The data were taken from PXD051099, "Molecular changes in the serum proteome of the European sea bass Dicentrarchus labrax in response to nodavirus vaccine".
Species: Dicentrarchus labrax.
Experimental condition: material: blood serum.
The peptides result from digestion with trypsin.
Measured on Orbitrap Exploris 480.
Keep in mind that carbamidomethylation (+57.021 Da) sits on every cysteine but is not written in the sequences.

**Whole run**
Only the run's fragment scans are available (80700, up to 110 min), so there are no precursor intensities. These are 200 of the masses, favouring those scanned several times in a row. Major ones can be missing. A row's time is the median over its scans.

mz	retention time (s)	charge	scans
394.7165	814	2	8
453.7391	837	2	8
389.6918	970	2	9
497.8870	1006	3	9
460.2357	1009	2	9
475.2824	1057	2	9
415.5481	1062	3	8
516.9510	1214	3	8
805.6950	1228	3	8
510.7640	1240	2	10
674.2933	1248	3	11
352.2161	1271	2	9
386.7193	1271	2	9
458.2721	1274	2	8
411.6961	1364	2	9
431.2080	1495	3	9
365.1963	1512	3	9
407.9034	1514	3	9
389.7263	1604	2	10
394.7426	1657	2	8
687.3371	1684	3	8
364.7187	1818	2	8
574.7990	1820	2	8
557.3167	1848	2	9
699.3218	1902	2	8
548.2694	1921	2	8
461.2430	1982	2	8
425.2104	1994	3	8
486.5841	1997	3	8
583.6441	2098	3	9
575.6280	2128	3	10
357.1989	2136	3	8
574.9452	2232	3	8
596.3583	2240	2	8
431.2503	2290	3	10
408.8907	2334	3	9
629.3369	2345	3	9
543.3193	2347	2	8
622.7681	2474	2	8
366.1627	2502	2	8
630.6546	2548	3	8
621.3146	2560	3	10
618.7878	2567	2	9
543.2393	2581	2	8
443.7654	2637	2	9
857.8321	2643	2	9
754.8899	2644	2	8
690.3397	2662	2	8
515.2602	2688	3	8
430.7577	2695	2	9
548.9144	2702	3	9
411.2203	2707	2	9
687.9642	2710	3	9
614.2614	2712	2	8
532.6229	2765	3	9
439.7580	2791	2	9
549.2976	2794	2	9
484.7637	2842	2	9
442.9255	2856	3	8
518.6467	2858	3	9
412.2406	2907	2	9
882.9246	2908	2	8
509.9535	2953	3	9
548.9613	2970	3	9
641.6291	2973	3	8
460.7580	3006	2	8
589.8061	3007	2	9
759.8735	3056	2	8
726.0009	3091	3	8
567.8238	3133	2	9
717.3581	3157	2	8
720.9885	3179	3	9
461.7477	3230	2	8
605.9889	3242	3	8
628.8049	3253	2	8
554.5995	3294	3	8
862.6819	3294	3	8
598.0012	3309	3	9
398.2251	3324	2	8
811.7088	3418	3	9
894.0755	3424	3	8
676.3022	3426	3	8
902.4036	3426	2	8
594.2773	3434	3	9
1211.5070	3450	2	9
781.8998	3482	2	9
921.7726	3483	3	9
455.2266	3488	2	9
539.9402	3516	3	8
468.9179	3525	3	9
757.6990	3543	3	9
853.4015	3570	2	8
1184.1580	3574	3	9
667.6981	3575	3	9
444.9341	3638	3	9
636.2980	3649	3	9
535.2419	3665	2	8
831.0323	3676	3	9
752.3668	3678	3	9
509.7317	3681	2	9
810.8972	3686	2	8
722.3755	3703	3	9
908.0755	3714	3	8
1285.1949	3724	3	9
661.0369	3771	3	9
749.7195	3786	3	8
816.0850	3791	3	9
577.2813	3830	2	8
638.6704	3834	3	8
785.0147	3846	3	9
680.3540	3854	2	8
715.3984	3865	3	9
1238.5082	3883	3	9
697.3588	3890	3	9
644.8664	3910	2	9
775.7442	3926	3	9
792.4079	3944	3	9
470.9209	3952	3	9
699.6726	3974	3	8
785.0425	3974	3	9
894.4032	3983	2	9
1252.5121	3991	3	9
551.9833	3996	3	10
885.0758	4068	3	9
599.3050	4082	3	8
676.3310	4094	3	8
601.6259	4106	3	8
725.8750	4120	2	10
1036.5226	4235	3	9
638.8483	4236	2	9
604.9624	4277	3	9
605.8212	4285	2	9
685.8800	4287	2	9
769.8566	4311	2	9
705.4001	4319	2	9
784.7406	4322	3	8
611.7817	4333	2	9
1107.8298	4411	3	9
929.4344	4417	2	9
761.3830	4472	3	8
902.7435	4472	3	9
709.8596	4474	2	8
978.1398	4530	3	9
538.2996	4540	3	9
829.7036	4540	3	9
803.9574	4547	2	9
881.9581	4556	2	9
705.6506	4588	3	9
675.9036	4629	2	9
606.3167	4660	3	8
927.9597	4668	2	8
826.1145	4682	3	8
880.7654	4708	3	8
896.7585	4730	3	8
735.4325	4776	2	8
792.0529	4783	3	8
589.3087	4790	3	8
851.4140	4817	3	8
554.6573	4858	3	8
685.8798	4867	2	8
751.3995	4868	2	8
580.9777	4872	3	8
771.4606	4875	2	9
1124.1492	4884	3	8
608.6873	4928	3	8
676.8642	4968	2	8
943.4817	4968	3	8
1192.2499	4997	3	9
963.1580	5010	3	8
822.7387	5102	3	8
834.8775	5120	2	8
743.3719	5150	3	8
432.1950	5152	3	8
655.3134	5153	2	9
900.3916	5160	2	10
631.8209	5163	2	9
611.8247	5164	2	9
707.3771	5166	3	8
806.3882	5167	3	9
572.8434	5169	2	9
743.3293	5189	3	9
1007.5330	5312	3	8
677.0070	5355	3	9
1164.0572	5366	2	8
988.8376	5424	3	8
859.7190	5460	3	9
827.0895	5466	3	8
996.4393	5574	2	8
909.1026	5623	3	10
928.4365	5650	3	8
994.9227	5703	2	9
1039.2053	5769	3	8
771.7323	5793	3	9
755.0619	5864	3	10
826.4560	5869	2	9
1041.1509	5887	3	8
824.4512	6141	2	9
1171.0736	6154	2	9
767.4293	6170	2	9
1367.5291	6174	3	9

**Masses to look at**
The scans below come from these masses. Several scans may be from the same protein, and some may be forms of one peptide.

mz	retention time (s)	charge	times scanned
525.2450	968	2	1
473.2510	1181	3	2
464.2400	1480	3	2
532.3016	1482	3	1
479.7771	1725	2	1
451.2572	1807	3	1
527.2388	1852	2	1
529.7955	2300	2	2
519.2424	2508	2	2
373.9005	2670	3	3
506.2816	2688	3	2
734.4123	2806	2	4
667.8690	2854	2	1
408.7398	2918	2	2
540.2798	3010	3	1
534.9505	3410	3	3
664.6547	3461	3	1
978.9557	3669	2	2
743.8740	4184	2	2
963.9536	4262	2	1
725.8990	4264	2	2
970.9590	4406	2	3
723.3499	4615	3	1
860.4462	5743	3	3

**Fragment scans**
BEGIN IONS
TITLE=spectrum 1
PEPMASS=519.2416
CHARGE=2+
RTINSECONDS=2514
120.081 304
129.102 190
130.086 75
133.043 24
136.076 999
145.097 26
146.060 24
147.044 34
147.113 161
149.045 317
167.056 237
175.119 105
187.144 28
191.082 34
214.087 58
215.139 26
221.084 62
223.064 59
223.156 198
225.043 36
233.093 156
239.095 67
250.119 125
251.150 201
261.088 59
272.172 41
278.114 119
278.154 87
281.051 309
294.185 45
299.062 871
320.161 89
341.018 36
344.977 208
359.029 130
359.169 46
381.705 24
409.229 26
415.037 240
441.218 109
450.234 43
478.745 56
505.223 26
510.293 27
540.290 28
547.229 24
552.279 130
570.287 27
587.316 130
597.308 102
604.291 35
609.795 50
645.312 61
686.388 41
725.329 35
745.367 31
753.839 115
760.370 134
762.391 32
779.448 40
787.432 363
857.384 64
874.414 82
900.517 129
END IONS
Match: YNYGVYMK
Confidence: 99%
Not ruled out: none
Assigned peaks:
y1-18 129.10
y1-17 130.09
Imm-Y 136.08
y1 147.11
a2 250.12
b2-17 261.09
b2 278.11
y2 278.15
internal-YGV 320.16
y3 441.22
y4 540.29
y5 597.31
y6 760.37
y7-17 857.38
y7 874.41
Probably co-isolated: HLTVPVSER (2+, m/z 519.29): y1 175.12, b2 251.15, y5 587.32, y6 686.39, y7 787.43, y8 900.52

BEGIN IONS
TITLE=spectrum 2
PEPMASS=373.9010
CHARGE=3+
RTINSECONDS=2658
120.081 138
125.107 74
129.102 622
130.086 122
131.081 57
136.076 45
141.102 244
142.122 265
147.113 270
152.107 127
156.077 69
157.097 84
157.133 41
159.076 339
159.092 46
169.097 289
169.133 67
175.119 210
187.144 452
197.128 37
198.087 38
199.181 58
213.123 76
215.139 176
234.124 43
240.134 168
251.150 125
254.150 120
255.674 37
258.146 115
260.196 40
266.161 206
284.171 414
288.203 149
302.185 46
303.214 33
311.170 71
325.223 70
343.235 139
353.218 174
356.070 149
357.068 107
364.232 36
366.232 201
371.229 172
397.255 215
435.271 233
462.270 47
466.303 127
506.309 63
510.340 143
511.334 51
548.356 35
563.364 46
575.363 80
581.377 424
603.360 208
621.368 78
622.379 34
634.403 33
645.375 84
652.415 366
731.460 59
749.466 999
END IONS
Match: LTGVPAALLHK
Confidence: 99%
Not ruled out: none
Assigned peaks:
y1-18 129.10
y1-17 130.09
internal-TG-28 131.08
internal-PA-28 141.10
y1 147.11
internal-GV 157.10
internal-TG 159.08
internal-PA 169.10
a2 187.14
b2-18 197.13
b2 215.14
internal-PAA 240.13
internal-LH 251.15
b3-18 254.15
y4^2 255.67
internal-TGV 258.15
y2-18 266.16
y2 284.17
a4 343.24
b4-18 353.22
internal-LLH 364.23
b4 371.23
y3 397.26
internal-ALLH 435.27
internal-PAALL 466.30
y4 510.34
y5 581.38
internal-PAALLH 603.36
y6 652.42
y7 749.47

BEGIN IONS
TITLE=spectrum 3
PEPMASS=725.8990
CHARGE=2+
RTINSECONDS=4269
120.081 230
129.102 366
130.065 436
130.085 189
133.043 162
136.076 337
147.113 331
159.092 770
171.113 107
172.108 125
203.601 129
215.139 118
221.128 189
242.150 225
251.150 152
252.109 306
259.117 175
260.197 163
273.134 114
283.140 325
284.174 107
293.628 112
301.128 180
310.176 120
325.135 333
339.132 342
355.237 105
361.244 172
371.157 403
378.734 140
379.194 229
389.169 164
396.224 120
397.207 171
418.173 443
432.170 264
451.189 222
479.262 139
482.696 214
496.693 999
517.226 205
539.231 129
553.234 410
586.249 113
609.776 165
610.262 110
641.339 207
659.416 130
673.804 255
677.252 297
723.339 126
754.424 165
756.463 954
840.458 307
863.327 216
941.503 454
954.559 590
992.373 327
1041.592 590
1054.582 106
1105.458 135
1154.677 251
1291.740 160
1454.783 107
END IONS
Match: (-17.03)-QVVSLTGSELGLHK
Confidence: 90%
Not ruled out: none
Assigned peaks:
y1-18 129.10
y1-17 130.09
y1 147.11
y2 284.17
b3 310.18
b4-18 379.19
b4 397.21
y8 840.46
y9 941.50
y10 1054.58

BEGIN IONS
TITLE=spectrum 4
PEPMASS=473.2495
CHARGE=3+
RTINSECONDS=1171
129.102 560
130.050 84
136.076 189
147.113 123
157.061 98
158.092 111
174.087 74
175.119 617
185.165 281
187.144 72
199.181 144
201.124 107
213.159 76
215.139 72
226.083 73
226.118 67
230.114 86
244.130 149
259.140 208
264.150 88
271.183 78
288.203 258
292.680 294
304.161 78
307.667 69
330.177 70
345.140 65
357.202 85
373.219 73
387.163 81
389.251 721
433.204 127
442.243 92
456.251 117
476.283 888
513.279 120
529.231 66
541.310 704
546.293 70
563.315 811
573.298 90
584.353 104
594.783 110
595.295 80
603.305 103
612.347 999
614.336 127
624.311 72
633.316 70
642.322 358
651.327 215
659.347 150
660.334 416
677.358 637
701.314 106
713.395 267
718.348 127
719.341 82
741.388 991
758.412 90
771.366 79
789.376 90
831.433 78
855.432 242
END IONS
Match: VIRGDAENSSTLR
Confidence: 99%
Not ruled out: none
Assigned peaks:
y1-17 158.09
y1 175.12
a2 185.17
internal-TL-28 187.14
b2 213.16
internal-TL 215.14
y2 288.20
y6-18^2 330.18
y3 389.25
internal-IRGD 442.24
y4 476.28
b5 541.31
y5-17 546.29
y5 563.32
a6 584.35
y11-17^2 594.78
b6 612.35
y12-17^2 651.33
y6-18 659.35
y6-17 660.33
y6 677.36
a7 713.40
b7 741.39
y7-17 789.38
b8 855.43

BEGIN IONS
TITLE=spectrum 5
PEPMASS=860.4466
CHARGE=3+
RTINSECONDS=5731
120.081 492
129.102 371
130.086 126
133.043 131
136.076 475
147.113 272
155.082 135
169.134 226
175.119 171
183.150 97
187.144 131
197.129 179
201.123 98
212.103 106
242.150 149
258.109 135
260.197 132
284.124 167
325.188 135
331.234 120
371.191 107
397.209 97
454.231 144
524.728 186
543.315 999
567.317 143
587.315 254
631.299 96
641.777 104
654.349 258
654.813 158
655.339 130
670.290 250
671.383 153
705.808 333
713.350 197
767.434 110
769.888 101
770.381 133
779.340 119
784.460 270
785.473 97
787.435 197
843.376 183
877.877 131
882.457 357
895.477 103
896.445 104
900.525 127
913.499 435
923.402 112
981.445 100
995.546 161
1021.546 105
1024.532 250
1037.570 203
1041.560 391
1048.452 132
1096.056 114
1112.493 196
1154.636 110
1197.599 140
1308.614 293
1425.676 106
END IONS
Match: LPNLESLDLSDNNLQELQPDALK
Confidence: 98%
Not ruled out: none
Assigned peaks:
y1-18 129.10
y1-17 130.09
y1 147.11
a2 183.15
y2 260.20
internal-PDA 284.12
b3 325.19
y3 331.23
internal-LQE 371.19
internal-PDAL 397.21
internal-PNLE 454.23
y5 543.32
b5 567.32
b6 654.35
y6 671.38
b7 767.43
y7 784.46
b8 882.46
y8-18 895.48
y8 913.50
b9 995.55
y9-17 1024.53
y9 1041.56
y10 1154.64
b11 1197.60
b13 1425.68

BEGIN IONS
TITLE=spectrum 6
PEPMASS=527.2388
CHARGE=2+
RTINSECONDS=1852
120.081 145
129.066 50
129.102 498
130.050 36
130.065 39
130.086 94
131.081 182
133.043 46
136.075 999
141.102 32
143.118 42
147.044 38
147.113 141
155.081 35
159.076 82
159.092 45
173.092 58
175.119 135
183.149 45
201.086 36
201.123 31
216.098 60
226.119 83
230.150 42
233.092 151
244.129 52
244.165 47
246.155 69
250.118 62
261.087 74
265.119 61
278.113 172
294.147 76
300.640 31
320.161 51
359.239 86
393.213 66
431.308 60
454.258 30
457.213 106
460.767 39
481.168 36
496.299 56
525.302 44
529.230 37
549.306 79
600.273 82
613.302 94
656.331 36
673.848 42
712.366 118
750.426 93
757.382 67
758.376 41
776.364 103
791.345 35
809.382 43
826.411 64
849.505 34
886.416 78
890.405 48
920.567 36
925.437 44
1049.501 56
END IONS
Relative to scan 1, this peptide measures about 15.99 Da heavier. The peaks in common include scan 1's b2 and y1. Moved by the same mass: scan 1's y2 to 294.15, y3 to 457.21, y5 to 613.30, y6 to 776.36, y7 to 890.41.
Match: YNYGVYM(+15.99)K
Confidence: 99%
Not ruled out: none
Assigned peaks:
y1-18 129.10
y1-17 130.09
Imm-Y 136.08
y1 147.11
y2-64 230.15
a2 250.12
b2-17 261.09
b2 278.11
y2 294.15
internal-YGV 320.16
y3-64 393.21
y3 457.21
b4-17 481.17
y5-64 549.31
y5 613.30
y6-64 712.37
y6 776.36
y7-64 826.41
y7 890.41

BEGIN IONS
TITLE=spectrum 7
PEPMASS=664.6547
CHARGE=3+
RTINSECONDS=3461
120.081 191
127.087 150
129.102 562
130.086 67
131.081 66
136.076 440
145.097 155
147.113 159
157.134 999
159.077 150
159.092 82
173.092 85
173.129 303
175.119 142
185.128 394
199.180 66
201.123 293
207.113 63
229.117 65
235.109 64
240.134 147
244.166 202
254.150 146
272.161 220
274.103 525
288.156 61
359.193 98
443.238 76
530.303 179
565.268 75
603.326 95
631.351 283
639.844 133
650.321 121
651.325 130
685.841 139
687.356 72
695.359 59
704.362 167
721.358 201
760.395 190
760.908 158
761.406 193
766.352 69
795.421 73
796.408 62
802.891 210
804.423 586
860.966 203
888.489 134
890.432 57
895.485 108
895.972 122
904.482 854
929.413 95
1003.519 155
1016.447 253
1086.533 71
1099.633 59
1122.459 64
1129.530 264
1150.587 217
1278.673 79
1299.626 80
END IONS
Match: TGDIYAAGILSYDKSCTR with an M+1 precursor
Confidence: 99%
Not ruled out: none
Assigned peaks:
a2 131.08
Imm-Y 136.08
b2 159.08
y1 175.12
b3 274.10
y9^2 565.27
y11^2 650.32
y5 651.33
y12^2 685.84
y13^2 721.36
y6 766.35
y14^2 802.89
y7 929.41
y8 1016.45
y9 1129.53
y11 1299.63

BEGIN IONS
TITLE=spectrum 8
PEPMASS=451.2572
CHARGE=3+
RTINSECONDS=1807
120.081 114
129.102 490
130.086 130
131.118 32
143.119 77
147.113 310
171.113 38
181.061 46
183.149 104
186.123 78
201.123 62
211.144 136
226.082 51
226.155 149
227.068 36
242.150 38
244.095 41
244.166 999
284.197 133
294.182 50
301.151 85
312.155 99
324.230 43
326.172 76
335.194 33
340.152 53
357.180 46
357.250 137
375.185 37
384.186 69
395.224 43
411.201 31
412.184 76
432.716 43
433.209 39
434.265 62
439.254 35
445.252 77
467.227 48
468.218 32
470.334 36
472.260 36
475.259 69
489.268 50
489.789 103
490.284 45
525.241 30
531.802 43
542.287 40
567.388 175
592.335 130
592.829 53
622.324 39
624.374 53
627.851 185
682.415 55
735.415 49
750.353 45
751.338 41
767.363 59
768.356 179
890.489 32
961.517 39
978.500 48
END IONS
Match: QDIQGKDPIIPK
Confidence: 99%
Not ruled out: none
Assigned peaks:
y1-18 129.10
y1-17 130.09
y1 147.11
internal-PI-28 183.15
internal-GK 186.12
internal-PI 211.14
b2-18 226.08
y2-18 226.16
b2-17 227.07
internal-IQ 242.15
b2 244.10
y2 244.17
y5^2 284.20
internal-GKD 301.15
internal-PII 324.23
internal-DPI 326.17
b3-17 340.15
b3 357.18
y3 357.25
b7-18^2 384.19
b8-18^2 432.72
b8-17^2 433.21
y8^2 434.27
internal-DPII 439.25
precursor-18^3 445.25
b4-18 467.23
y4 470.33
y9-17^2 489.79
y5 567.39
y6 682.42
b7-18 767.36
b7-17 768.36

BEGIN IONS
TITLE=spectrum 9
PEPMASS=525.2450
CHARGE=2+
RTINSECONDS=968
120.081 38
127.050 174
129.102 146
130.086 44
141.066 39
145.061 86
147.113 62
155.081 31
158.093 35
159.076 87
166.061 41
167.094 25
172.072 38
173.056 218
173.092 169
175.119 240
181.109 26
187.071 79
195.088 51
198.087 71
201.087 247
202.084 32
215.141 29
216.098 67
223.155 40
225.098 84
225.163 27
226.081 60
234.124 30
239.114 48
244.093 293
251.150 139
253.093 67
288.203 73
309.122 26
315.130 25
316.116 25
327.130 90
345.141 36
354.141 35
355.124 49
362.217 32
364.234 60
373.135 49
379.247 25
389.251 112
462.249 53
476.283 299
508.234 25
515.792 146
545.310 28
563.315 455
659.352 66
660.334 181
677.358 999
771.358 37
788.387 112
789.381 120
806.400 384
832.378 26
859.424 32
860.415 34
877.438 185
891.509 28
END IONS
Compared with scan 4, the neutral mass is about 368.25 Da lighter. Recurring here: that scan's y1, y2, y3, y4, y5 and y6. Moved by the same mass: scan 4's b5 to 173.06 (b2 here), b6 to 244.09 (b3 here), b7 to 373.14 (b4 here).
Match: GDAENSSTLR
Confidence: 99%
Not ruled out: none
Assigned peaks:
a2 145.06
y1-17 158.09
internal-DA-28 159.08
b2 173.06
internal-AE-28 173.09
y1 175.12
internal-DA 187.07
internal-AE 201.09
internal-NS 202.08
internal-TL 215.14
a3 216.10
b3-18 226.08
b3 244.09
y2 288.20
internal-AEN 315.13
internal-DAE 316.12
a4 345.14
b4-18 355.12
b4 373.14
y3 389.25
y4 476.28
y5-18 545.31
y5 563.32
y6-18 659.35
y6-17 660.33
y6 677.36
y7-18 788.39
y7-17 789.38
y7 806.40
y8-18 859.42
y8-17 860.42
y8 877.44

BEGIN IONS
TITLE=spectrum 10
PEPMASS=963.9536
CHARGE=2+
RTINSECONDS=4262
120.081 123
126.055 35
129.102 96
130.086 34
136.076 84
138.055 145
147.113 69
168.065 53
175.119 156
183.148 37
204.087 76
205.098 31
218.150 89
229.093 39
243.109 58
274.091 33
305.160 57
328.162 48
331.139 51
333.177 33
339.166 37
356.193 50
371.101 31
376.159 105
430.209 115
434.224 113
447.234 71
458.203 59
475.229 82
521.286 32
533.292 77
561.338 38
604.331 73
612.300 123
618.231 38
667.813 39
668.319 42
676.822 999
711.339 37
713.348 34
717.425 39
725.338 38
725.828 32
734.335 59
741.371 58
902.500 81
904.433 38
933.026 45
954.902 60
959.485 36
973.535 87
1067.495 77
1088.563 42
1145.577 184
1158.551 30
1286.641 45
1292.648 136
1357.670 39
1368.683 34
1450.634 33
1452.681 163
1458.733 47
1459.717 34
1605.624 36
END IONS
Match: FGGNVCFGDAGGALAVTDAK
Confidence: 99%
Not ruled out: none
Assigned peaks:
Imm-F 120.08
y1-18 129.10
y1-17 130.09
y1 147.11
b2 205.10
y2 218.15
internal-GGN 229.09
internal-GGNV 328.16
y3 333.18
b4 376.16
y4 434.22
a5 447.23
b5-17 458.20
b5 475.23
y5 533.29
y6 604.33
b6-17 618.23
y10 902.50
y11 973.54
y12 1088.56
y13 1145.58
y14 1292.65
y15 1452.68

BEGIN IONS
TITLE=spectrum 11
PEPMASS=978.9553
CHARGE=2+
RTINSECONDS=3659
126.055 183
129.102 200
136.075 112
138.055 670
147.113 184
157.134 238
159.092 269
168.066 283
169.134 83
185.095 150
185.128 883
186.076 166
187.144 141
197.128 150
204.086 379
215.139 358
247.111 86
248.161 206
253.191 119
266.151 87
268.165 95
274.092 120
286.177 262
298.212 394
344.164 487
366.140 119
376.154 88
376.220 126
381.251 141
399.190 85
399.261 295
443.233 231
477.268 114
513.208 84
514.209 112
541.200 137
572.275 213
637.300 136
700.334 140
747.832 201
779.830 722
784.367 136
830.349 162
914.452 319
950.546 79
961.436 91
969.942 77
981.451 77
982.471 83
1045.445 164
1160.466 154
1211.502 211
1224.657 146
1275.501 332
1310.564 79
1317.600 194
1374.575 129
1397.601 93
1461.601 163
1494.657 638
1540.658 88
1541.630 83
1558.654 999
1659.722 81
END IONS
Match: IALTPSVDDNM(+15.99)FCTGATK
Confidence: 99%
Not ruled out: none
Assigned peaks:
y1-18 129.10
y1 147.11
a2 157.13
b2 185.13
internal-LT-28 187.14
internal-LT-18 197.13
internal-LT 215.14
y2 248.16
internal-ALT-18 268.17
internal-ALT 286.18
b3 298.21
y4 376.22
b4-18 381.25
internal-PSVD 399.19
b4 399.26
y5 477.27
y6 637.30
y14-64^2 747.83
y14^2 779.83
y7 784.37
y15^2 830.35
y9-64 981.45
y9 1045.45
y10 1160.47
y11-64 1211.50
y11 1275.50
y12-64 1310.56
y12 1374.58
y13-64 1397.60
y13 1461.60
y14-64 1494.66
y14-17 1541.63
y14 1558.65

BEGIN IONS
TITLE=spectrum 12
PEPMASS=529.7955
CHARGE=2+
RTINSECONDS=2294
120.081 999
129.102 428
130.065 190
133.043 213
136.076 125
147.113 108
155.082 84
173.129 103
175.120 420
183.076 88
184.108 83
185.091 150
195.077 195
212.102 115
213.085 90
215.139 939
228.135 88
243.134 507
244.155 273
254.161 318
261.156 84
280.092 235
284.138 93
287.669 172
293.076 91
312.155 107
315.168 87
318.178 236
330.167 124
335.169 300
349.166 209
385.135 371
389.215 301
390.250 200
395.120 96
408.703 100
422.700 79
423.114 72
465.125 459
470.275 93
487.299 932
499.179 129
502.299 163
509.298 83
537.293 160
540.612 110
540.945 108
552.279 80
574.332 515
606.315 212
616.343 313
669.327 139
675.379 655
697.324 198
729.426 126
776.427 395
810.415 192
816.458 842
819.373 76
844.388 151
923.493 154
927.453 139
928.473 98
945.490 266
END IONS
Match: LESLNLAGNK
Confidence: 99%
Not ruled out: none
Assigned peaks:
y1-18 129.10
y1 147.11
a2 215.14
b2 243.13
y2 261.16
b3-18 312.16
internal-SLN 315.17
y3 318.18
b3 330.17
y4 389.22
y5 502.30
y6 616.34
y7 729.43
y8 816.46
y9-17 928.47

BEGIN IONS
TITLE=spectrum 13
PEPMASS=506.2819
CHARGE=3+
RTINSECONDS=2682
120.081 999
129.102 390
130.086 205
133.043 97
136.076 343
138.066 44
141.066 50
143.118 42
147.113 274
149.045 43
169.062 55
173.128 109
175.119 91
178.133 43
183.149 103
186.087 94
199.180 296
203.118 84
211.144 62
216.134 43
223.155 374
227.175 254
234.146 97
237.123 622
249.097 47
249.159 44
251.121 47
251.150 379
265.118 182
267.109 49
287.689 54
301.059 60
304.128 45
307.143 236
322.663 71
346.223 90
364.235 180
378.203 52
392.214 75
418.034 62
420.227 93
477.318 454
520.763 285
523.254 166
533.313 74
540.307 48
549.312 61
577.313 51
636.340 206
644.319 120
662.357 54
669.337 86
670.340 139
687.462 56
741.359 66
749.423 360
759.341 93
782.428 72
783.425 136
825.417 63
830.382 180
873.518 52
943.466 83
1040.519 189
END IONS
Match: HLILPLADHSICK
Confidence: 99%
Not ruled out: none
Assigned peaks:
y1-18 129.10
y1-17 130.09
Imm-C(cam) 133.04
y1 147.11
a2 223.16
b2 251.15
b5^2 287.69
y2 307.14
y5^2 322.66
b3-18 346.22
b3 364.24
y3 420.23
b4 477.32
y9^2 520.76
b10-18^2 540.31
b10^2 549.31
y5 644.32
b6 687.46
y6 759.34
y7 830.38
b8 873.52
y8 943.47
y9 1040.52
Probably co-isolated: TYLIMGTSK (2+, m/z 507.27): y2 234.15, b2 265.12, b3 378.20, y4 392.21, y5 523.25, y6 636.34, y7 749.42

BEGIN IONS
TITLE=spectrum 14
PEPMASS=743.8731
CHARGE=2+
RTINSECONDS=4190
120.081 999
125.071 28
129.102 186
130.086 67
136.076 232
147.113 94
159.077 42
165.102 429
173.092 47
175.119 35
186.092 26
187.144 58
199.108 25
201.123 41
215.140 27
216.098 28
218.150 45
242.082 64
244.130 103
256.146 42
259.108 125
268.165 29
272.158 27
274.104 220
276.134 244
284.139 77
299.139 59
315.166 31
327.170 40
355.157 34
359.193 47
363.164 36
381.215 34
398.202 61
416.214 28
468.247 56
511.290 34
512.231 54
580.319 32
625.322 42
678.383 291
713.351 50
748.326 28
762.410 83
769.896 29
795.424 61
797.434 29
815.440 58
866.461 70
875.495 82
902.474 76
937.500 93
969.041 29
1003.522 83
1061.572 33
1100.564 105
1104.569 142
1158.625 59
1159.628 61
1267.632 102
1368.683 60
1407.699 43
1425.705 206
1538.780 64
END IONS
Match: TGDIYAAGILSYDK
Confidence: 99%
Not ruled out: none
Assigned peaks:
y1-18 129.10
y1-17 130.09
Imm-Y 136.08
y1 147.11
b2 159.08
y2-18 244.13
b3 274.10
internal-YAAG 363.16
y4 512.23
y5 625.32
y7 795.42
y8 866.46
y9 937.50
y10 1100.56
Probably co-isolated: YYPWISQTTGIR (2+, m/z 742.88): y1 175.12, y7 762.41, y8 875.50, y9 1061.57, y10 1158.63

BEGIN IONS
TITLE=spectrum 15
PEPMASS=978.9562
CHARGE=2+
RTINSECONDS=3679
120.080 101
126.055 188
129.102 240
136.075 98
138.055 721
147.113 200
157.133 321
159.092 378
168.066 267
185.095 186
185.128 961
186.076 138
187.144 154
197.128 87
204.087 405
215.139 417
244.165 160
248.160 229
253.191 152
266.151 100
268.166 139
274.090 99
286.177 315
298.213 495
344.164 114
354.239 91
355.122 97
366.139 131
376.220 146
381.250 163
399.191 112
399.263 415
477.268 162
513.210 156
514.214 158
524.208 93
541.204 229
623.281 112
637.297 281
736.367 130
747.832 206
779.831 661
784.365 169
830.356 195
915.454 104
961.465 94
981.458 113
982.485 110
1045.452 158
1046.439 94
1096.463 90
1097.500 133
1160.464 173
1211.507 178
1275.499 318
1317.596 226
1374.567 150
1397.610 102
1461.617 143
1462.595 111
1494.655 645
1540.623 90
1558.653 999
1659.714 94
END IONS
Same precursor as scan 11 and at about the same time. Shared peaks include scan 11's y7, y9, y10, y11, y12, y14, y14^2 and y15^2.
Match: IALTPSVDDNM(+15.99)FCTGATK
Confidence: 99%
Not ruled out: none
Assigned peaks:
Imm-F 120.08
y1-18 129.10
y1 147.11
a2 157.13
b2 185.13
internal-LT-28 187.14
internal-LT-18 197.13
internal-LT 215.14
y2 248.16
internal-ALT-18 268.17
internal-ALT 286.18
b3 298.21
y4 376.22
b4-18 381.25
internal-PSVD 399.19
b4 399.26
y5 477.27
internal-PSVDD 514.21
y6 637.30
y14-64^2 747.83
y14^2 779.83
y7 784.37
y15^2 830.36
y9 1045.45
y10 1160.46
y11-64 1211.51
y11 1275.50
y12 1374.57
y13-64 1397.61
y14-64 1494.66
y14 1558.65
y15 1659.71

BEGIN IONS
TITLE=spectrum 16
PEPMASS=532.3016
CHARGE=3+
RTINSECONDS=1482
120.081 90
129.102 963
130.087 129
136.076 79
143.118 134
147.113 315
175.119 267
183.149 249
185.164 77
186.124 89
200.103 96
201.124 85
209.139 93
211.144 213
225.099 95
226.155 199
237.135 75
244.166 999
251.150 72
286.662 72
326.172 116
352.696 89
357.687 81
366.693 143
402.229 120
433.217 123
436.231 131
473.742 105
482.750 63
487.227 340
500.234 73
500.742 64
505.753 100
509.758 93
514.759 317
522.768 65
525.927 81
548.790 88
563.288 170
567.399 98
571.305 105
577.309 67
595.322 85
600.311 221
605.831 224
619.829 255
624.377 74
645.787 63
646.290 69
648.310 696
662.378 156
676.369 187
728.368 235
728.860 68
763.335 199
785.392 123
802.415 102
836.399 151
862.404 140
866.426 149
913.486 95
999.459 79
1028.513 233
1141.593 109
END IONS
Against scan 8, this peptide measures about 243.13 Da heavier. Recurring here: that scan's y1 and y2. Moved by the same mass: scan 8's b2 to 487.23 (b4 here), b3 to 600.31 (b5 here).
Match: SRQDIQGKDPIIPK
Confidence: 99%
Not ruled out: none
Assigned peaks:
y1-18 129.10
y1-17 130.09
y1 147.11
y2-18 226.16
y2 244.17
internal-DPI 326.17
b4 487.23
b9-18^2 505.75
b9^2 514.76
b10^2 563.29
b5 600.31
b11^2 619.83
b12^2 676.37
b6 728.37
b7 785.39
b8 913.49
b9 1028.51
Probably co-isolated: HSEKIHVDPDNFR (3+, m/z 531.93): y1 175.12, b2 225.10, y3 436.23, b5 595.32, y5 648.31, y6 763.34, y7 862.40, y8 999.46

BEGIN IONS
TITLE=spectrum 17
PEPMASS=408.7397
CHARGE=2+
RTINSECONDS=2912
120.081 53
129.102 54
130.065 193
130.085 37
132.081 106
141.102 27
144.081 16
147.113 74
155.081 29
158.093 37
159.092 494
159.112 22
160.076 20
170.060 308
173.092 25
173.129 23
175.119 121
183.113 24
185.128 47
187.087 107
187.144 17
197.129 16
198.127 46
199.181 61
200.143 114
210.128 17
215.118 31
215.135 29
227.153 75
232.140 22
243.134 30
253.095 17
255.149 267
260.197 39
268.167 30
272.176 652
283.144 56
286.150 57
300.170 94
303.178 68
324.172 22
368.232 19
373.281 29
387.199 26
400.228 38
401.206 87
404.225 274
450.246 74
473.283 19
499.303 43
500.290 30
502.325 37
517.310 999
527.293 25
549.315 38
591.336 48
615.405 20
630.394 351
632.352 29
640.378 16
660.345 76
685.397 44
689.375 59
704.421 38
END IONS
Match: WILTAGR
Confidence: 99%
Not ruled out: none
Assigned peaks:
internal-TA-18 155.08
y1-17 158.09
Imm-W 159.09
internal-TA 173.09
y1 175.12
y2 232.14
a2 272.18
y3-17 286.15
b2 300.17
y3 303.18
y4-17 387.20
precursor-17^2 400.23
y4 404.23
y5-18 499.30
y5 517.31
y6 630.39

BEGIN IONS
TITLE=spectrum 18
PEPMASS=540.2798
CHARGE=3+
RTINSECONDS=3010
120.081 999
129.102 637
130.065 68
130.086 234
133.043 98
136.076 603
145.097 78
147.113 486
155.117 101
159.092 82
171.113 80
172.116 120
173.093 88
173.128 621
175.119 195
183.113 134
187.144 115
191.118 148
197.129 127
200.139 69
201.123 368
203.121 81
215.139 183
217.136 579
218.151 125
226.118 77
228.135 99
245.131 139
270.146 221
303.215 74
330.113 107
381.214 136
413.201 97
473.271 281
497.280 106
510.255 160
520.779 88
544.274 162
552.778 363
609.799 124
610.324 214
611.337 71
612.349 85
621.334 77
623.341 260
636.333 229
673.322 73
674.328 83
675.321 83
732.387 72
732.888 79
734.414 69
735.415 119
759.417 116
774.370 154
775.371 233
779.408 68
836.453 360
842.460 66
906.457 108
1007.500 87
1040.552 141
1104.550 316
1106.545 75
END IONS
Match: LSSLNPTM(+15.99)FTHNLK
Confidence: 99%
Not ruled out: none
Assigned peaks:
Imm-F 120.08
y1-18 129.10
y1-17 130.09
y1 147.11
a2 173.13
b2-18 183.11
b2 201.12
b3-18 270.15
y9-64^2 520.78
y9-17^2 544.27
y9^2 552.78
y10^2 609.80
y5 612.35
y6 759.42
y7 906.46
b9 1007.50
y9-64 1040.55
y9 1104.55

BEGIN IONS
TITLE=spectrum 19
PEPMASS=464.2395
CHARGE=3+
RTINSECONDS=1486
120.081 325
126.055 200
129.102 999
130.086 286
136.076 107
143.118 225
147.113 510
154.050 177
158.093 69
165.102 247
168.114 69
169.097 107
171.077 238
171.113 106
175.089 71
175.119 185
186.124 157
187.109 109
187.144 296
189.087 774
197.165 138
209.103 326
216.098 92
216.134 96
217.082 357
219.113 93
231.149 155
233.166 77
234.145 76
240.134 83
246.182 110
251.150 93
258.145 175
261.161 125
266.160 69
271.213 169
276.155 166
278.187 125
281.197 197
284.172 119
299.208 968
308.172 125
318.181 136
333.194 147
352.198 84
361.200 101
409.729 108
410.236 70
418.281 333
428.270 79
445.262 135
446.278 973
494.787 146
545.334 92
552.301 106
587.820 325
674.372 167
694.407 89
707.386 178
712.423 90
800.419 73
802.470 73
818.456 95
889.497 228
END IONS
Match: SEADVSKEVAVEK
Confidence: 99%
Not ruled out: none
Assigned peaks:
y1-18 129.10
y1-17 130.09
y1 147.11
a2 189.09
b2 217.08
y2-18 258.15
y2 276.16
y9^2 494.79
y5 545.33
y10^2 552.30
y11^2 587.82
y6 674.37
y7 802.47
y8 889.50

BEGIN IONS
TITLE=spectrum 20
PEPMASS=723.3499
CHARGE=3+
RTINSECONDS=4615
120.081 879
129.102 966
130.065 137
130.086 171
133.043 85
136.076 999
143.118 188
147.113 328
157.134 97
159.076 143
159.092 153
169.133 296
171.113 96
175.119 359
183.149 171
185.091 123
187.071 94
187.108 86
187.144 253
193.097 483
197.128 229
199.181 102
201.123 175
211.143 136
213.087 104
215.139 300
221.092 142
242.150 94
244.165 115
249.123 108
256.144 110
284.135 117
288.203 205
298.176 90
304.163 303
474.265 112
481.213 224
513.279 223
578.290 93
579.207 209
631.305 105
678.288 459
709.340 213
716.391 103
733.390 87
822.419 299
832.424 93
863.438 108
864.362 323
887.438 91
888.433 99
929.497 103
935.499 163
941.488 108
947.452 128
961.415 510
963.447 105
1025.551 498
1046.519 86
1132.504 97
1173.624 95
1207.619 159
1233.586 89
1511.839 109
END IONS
Match: KSSFQMILTGNPWVCDER
Confidence: 99%
Not ruled out: none
Assigned peaks:
Imm-F 120.08
Imm-C(cam) 133.04
Imm-W 159.09
y1 175.12
y2 304.16
y7^2 481.21
b5 578.29
y5 678.29
b6 709.34
b7 822.42
y6 864.36
b8 935.50
y7 961.42
y9 1132.50
b11 1207.62

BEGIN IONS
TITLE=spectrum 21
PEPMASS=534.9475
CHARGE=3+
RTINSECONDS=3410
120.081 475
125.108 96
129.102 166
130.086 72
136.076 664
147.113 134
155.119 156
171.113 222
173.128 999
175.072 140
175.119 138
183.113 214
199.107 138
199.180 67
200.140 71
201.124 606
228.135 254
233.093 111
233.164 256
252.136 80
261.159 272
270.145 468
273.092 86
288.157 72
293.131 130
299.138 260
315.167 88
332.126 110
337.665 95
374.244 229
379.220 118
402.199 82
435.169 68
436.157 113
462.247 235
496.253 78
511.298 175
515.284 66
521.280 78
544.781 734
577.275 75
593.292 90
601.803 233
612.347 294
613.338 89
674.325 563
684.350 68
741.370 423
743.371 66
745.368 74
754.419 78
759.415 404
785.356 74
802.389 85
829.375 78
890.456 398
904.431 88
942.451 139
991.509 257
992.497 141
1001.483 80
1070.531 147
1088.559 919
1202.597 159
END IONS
Compared with scan 18, the neutral mass is about 16.00 Da lighter. Shared peaks include that scan's b2, y1 and y6. Moved by the same mass, divided by the ion's charge: scan 18's y7 to 890.46, y9 to 1088.56, y9^2 to 544.78, y10^2 to 601.80.
Match: LSSLNPTMFTHNLK
Confidence: 99%
Not ruled out: none
Assigned peaks:
Imm-F 120.08
y1-18 129.10
y1-17 130.09
y1 147.11
internal-PT-28 171.11
a2 173.13
internal-SS 175.07
b2-18 183.11
internal-PT 199.11
internal-LN-28 200.14
b2 201.12
internal-LN 228.14
internal-TM 233.09
b3-18 270.15
b3 288.16
internal-SLN 315.17
y3 374.24
internal-SSLN 402.20
y8^2 496.25
y4 511.30
b5 515.28
y9^2 544.78
y10-17^2 593.29
y10^2 601.80
y13^2 745.37
y6 759.42
y7 890.46
y9 1088.56
y10 1202.60
Probably co-isolated: YYGYAGAFR (2+, m/z 534.25): y1 175.12, y5 521.28, y6 684.35, y7 741.37, y8 904.43

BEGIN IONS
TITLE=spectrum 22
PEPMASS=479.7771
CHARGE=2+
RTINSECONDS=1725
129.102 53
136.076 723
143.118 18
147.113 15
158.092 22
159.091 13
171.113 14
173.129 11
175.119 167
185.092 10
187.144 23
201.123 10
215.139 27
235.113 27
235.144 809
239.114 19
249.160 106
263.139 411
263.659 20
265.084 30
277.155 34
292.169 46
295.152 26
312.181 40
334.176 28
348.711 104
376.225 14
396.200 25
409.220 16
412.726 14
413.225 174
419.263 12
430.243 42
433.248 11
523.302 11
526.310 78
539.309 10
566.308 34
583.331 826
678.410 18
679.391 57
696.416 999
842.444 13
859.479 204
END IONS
Match: VYLGITHR
Confidence: 99%
Not ruled out: none
Assigned peaks:
Imm-Y 136.08
internal-LG-28 143.12
y1-17 158.09
internal-LG 171.11
y1 175.12
internal-IT-28 187.14
internal-IT 215.14
a2 235.14
internal-TH 239.11
internal-YL-28 249.16
b2 263.14
y4^2 263.66
internal-YL 277.16
y5^2 292.17
y2-17 295.15
y2 312.18
internal-YLG 334.18
y6^2 348.71
b3 376.23
y3-17 396.20
internal-GITH 409.22
y3 413.23
y7^2 430.24
b4 433.25
y4 526.31
y5-17 566.31
y5 583.33
y6-18 678.41
y6-17 679.39
y6 696.42
y7 859.48

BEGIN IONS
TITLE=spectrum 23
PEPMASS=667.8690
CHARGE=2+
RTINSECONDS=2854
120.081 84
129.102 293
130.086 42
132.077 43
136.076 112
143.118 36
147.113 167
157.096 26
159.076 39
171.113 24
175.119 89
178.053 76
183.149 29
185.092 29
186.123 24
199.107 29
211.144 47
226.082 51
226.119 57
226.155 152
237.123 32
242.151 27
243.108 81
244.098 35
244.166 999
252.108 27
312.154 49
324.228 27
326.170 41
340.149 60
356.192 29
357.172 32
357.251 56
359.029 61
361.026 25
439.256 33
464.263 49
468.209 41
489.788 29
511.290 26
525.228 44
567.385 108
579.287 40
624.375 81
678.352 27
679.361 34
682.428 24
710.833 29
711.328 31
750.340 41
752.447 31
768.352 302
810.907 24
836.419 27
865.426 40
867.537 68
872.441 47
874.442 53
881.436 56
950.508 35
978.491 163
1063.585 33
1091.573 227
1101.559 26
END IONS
Against scan 8, this peptide measures about 17.03 Da lighter. Shared peaks include that scan's y1, y2, y3 and y5. Moved by the same mass: that scan's b3 to 340.15.
Match: (-17.03)-QDIQGKDPIIPK
Confidence: 99%
Not ruled out: none
Assigned peaks:
y1-18 129.10
y1-17 130.09
y1 147.11
internal-PI-28 183.15
internal-GK 186.12
internal-PI 211.14
y2-18 226.16
internal-IQ 242.15
y2 244.17
a3 312.15
internal-PII 324.23
internal-DPI 326.17
b3 340.15
y3 357.25
internal-DPII 439.26
b4 468.21
y9-17^2 489.79
b5 525.23
y5 567.39
b7-18 750.34
b7 768.35
y8 867.54
b9 978.49
a10 1063.59
b10 1091.57

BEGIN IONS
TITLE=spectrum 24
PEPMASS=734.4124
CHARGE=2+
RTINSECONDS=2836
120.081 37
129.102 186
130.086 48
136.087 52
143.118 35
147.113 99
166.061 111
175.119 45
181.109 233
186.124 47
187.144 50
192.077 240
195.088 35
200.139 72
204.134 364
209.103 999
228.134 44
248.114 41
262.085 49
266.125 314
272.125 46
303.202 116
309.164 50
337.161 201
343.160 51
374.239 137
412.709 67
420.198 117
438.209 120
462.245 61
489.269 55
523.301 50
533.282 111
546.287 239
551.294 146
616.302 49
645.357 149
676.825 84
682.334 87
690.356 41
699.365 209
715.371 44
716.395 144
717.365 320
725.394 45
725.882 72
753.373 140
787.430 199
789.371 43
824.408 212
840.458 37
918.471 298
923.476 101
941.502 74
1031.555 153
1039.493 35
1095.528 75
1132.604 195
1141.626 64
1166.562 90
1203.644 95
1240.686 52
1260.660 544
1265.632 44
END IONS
Relative to scan 3, the neutral mass is about 17.03 Da heavier. Shared peaks include that scan's y1, y8 and y9.
Match: QVVSLTGSELGLHK
Confidence: 90%
Not ruled out: none
Assigned peaks:
y1-18 129.10
y1-17 130.09
y1 147.11
a2 200.14
b2 228.13
y9-18^2 462.25
y8 840.46
y9 941.50
y11 1141.63
y12 1240.69
Probably co-isolated: AHGATIMAAVGDAVGK (2+, m/z 734.88): y2 204.13, b2 209.10, b3 266.13, y3 303.20, b4 337.16, y4 374.24, b5 438.21, y5 489.27, y6 546.29, b6 551.29, y7 645.36, b7 682.33, y8 716.40, b8 753.37, y9 787.43, b9 824.41, y10 918.47, b10 923.48, y11 1031.56, b12 1095.53, y12 1132.60, b13 1166.56, y13 1203.64, y14 1260.66, b14 1265.63

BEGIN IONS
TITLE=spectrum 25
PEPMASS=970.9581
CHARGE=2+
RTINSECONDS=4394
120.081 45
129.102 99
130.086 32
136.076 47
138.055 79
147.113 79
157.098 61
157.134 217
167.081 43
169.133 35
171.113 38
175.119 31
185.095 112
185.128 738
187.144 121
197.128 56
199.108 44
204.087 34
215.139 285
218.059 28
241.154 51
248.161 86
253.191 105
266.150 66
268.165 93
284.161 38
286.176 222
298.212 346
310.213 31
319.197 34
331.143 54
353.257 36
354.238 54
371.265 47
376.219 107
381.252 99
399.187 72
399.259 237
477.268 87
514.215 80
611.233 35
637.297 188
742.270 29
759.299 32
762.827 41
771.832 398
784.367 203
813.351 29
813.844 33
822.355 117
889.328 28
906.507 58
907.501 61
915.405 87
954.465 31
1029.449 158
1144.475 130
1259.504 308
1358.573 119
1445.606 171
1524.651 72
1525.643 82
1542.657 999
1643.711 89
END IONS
Compared with scan 11, the neutral mass is about 15.99 Da lighter. Recurring here: that scan's b3, b4, y1, y2, y4, y5, y6 and y7. Shifted by that mass: that scan's y9 to 1029.45, y10 to 1144.48, y11 to 1259.50, y12 to 1358.57, y13 to 1445.61.
Match: IALTPSVDDNMFCTGATK
Confidence: 99%
Not ruled out: none
Assigned peaks:
Imm-F 120.08
y1-18 129.10
y1-17 130.09
y1 147.11
a2 157.13
internal-TP-28 171.11
b2 185.13
internal-LT-28 187.14
internal-LT-18 197.13
internal-TP 199.11
internal-LT 215.14
y2 248.16
internal-PSV-18 266.15
internal-ALT-18 268.17
internal-PSV 284.16
internal-ALT 286.18
b3 298.21
y3 319.20
a4 371.27
y4 376.22
b4-18 381.25
internal-PSVD 399.19
b4 399.26
y5 477.27
internal-PSVDD 514.22
y6 637.30
y14-18^2 762.83
y14^2 771.83
y7 784.37
y15-18^2 813.35
y15-17^2 813.84
y15^2 822.36
y8 915.41
y9 1029.45
y10 1144.48
y11 1259.50
y12 1358.57
y13 1445.61
y14-18 1524.65
y14-17 1525.64
y14 1542.66
y15 1643.71

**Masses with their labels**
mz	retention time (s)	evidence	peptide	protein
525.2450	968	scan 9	GDAENSSTLR	Haptoglobin (A0A1Z1ED57)
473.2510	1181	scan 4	VIRGDAENSSTLR	Haptoglobin (A0A1Z1ED57)
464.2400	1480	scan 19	SEADVSKEVAVEK	Haptoglobin (A0A1Z1ED57)
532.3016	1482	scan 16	SRQDIQGKDPIIPK	Haptoglobin (A0A1Z1ED57)
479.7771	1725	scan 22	VYLGITHR	Haptoglobin (A0A1Z1ED57)
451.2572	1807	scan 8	QDIQGKDPIIPK	Haptoglobin (A0A1Z1ED57)
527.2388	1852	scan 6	YNYGVYM(+15.99)K	Haptoglobin (A0A1Z1ED57)
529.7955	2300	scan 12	LESLNLAGNK	LRRCT domain-containing protein (A0A8P4KNU1)
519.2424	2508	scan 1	YNYGVYMK	Haptoglobin (A0A1Z1ED57)
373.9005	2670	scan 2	LTGVPAALLHK	LRRCT domain-containing protein (A0A8P4KNU1)
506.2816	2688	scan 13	HLILPLADHSICK	Haptoglobin (A0A1Z1ED57)
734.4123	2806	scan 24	QVVSLTGSELGLHK	LRRCT domain-containing protein (A0A8P4KNU1)
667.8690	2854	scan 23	(-17.03)-QDIQGKDPIIPK	Haptoglobin (A0A1Z1ED57)
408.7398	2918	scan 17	WILTAGR	Haptoglobin (A0A1Z1ED57)
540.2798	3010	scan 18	LSSLNPTM(+15.99)FTHNLK	LRRCT domain-containing protein (A0A8P4KNU1)
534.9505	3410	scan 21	LSSLNPTMFTHNLK	LRRCT domain-containing protein (A0A8P4KNU1)
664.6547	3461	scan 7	TGDIYAAGILSYDKSCTR with an M+1 precursor	Haptoglobin (A0A1Z1ED57)
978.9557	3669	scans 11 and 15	IALTPSVDDNM(+15.99)FCTGATK	Haptoglobin (A0A1Z1ED57)
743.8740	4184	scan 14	TGDIYAAGILSYDK	Haptoglobin (A0A1Z1ED57)
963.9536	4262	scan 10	FGGNVCFGDAGGALAVTDAK	Haptoglobin (A0A1Z1ED57)
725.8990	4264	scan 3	(-17.03)-QVVSLTGSELGLHK	LRRCT domain-containing protein (A0A8P4KNU1)
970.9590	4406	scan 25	IALTPSVDDNMFCTGATK	Haptoglobin (A0A1Z1ED57)
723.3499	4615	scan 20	KSSFQMILTGNPWVCDER	LRRCT domain-containing protein (A0A8P4KNU1)
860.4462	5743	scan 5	LPNLESLDLSDNNLQELQPDALK	LRRCT domain-containing protein (A0A8P4KNU1)

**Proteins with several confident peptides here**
- Scans 1, 4, 6, 7, 8, 9, 10, 11, 13, 14, 15, 16, 17, 19, 22, 23 and 25: 13 peptides of Haptoglobin (hp, A0A1Z1ED57). These scans cover residues 85-91, 98-132, 203-215, 221-284 and 295-307 of its 319 residues.
- Scans 2, 3, 5, 12, 18, 20, 21 and 24: 6 peptides of LRRCT domain-containing protein (LOC127367923, A0A8P4KNU1). These scans cover residues 164-197, 202-225, 272-289 and 322-335 of its 339 residues.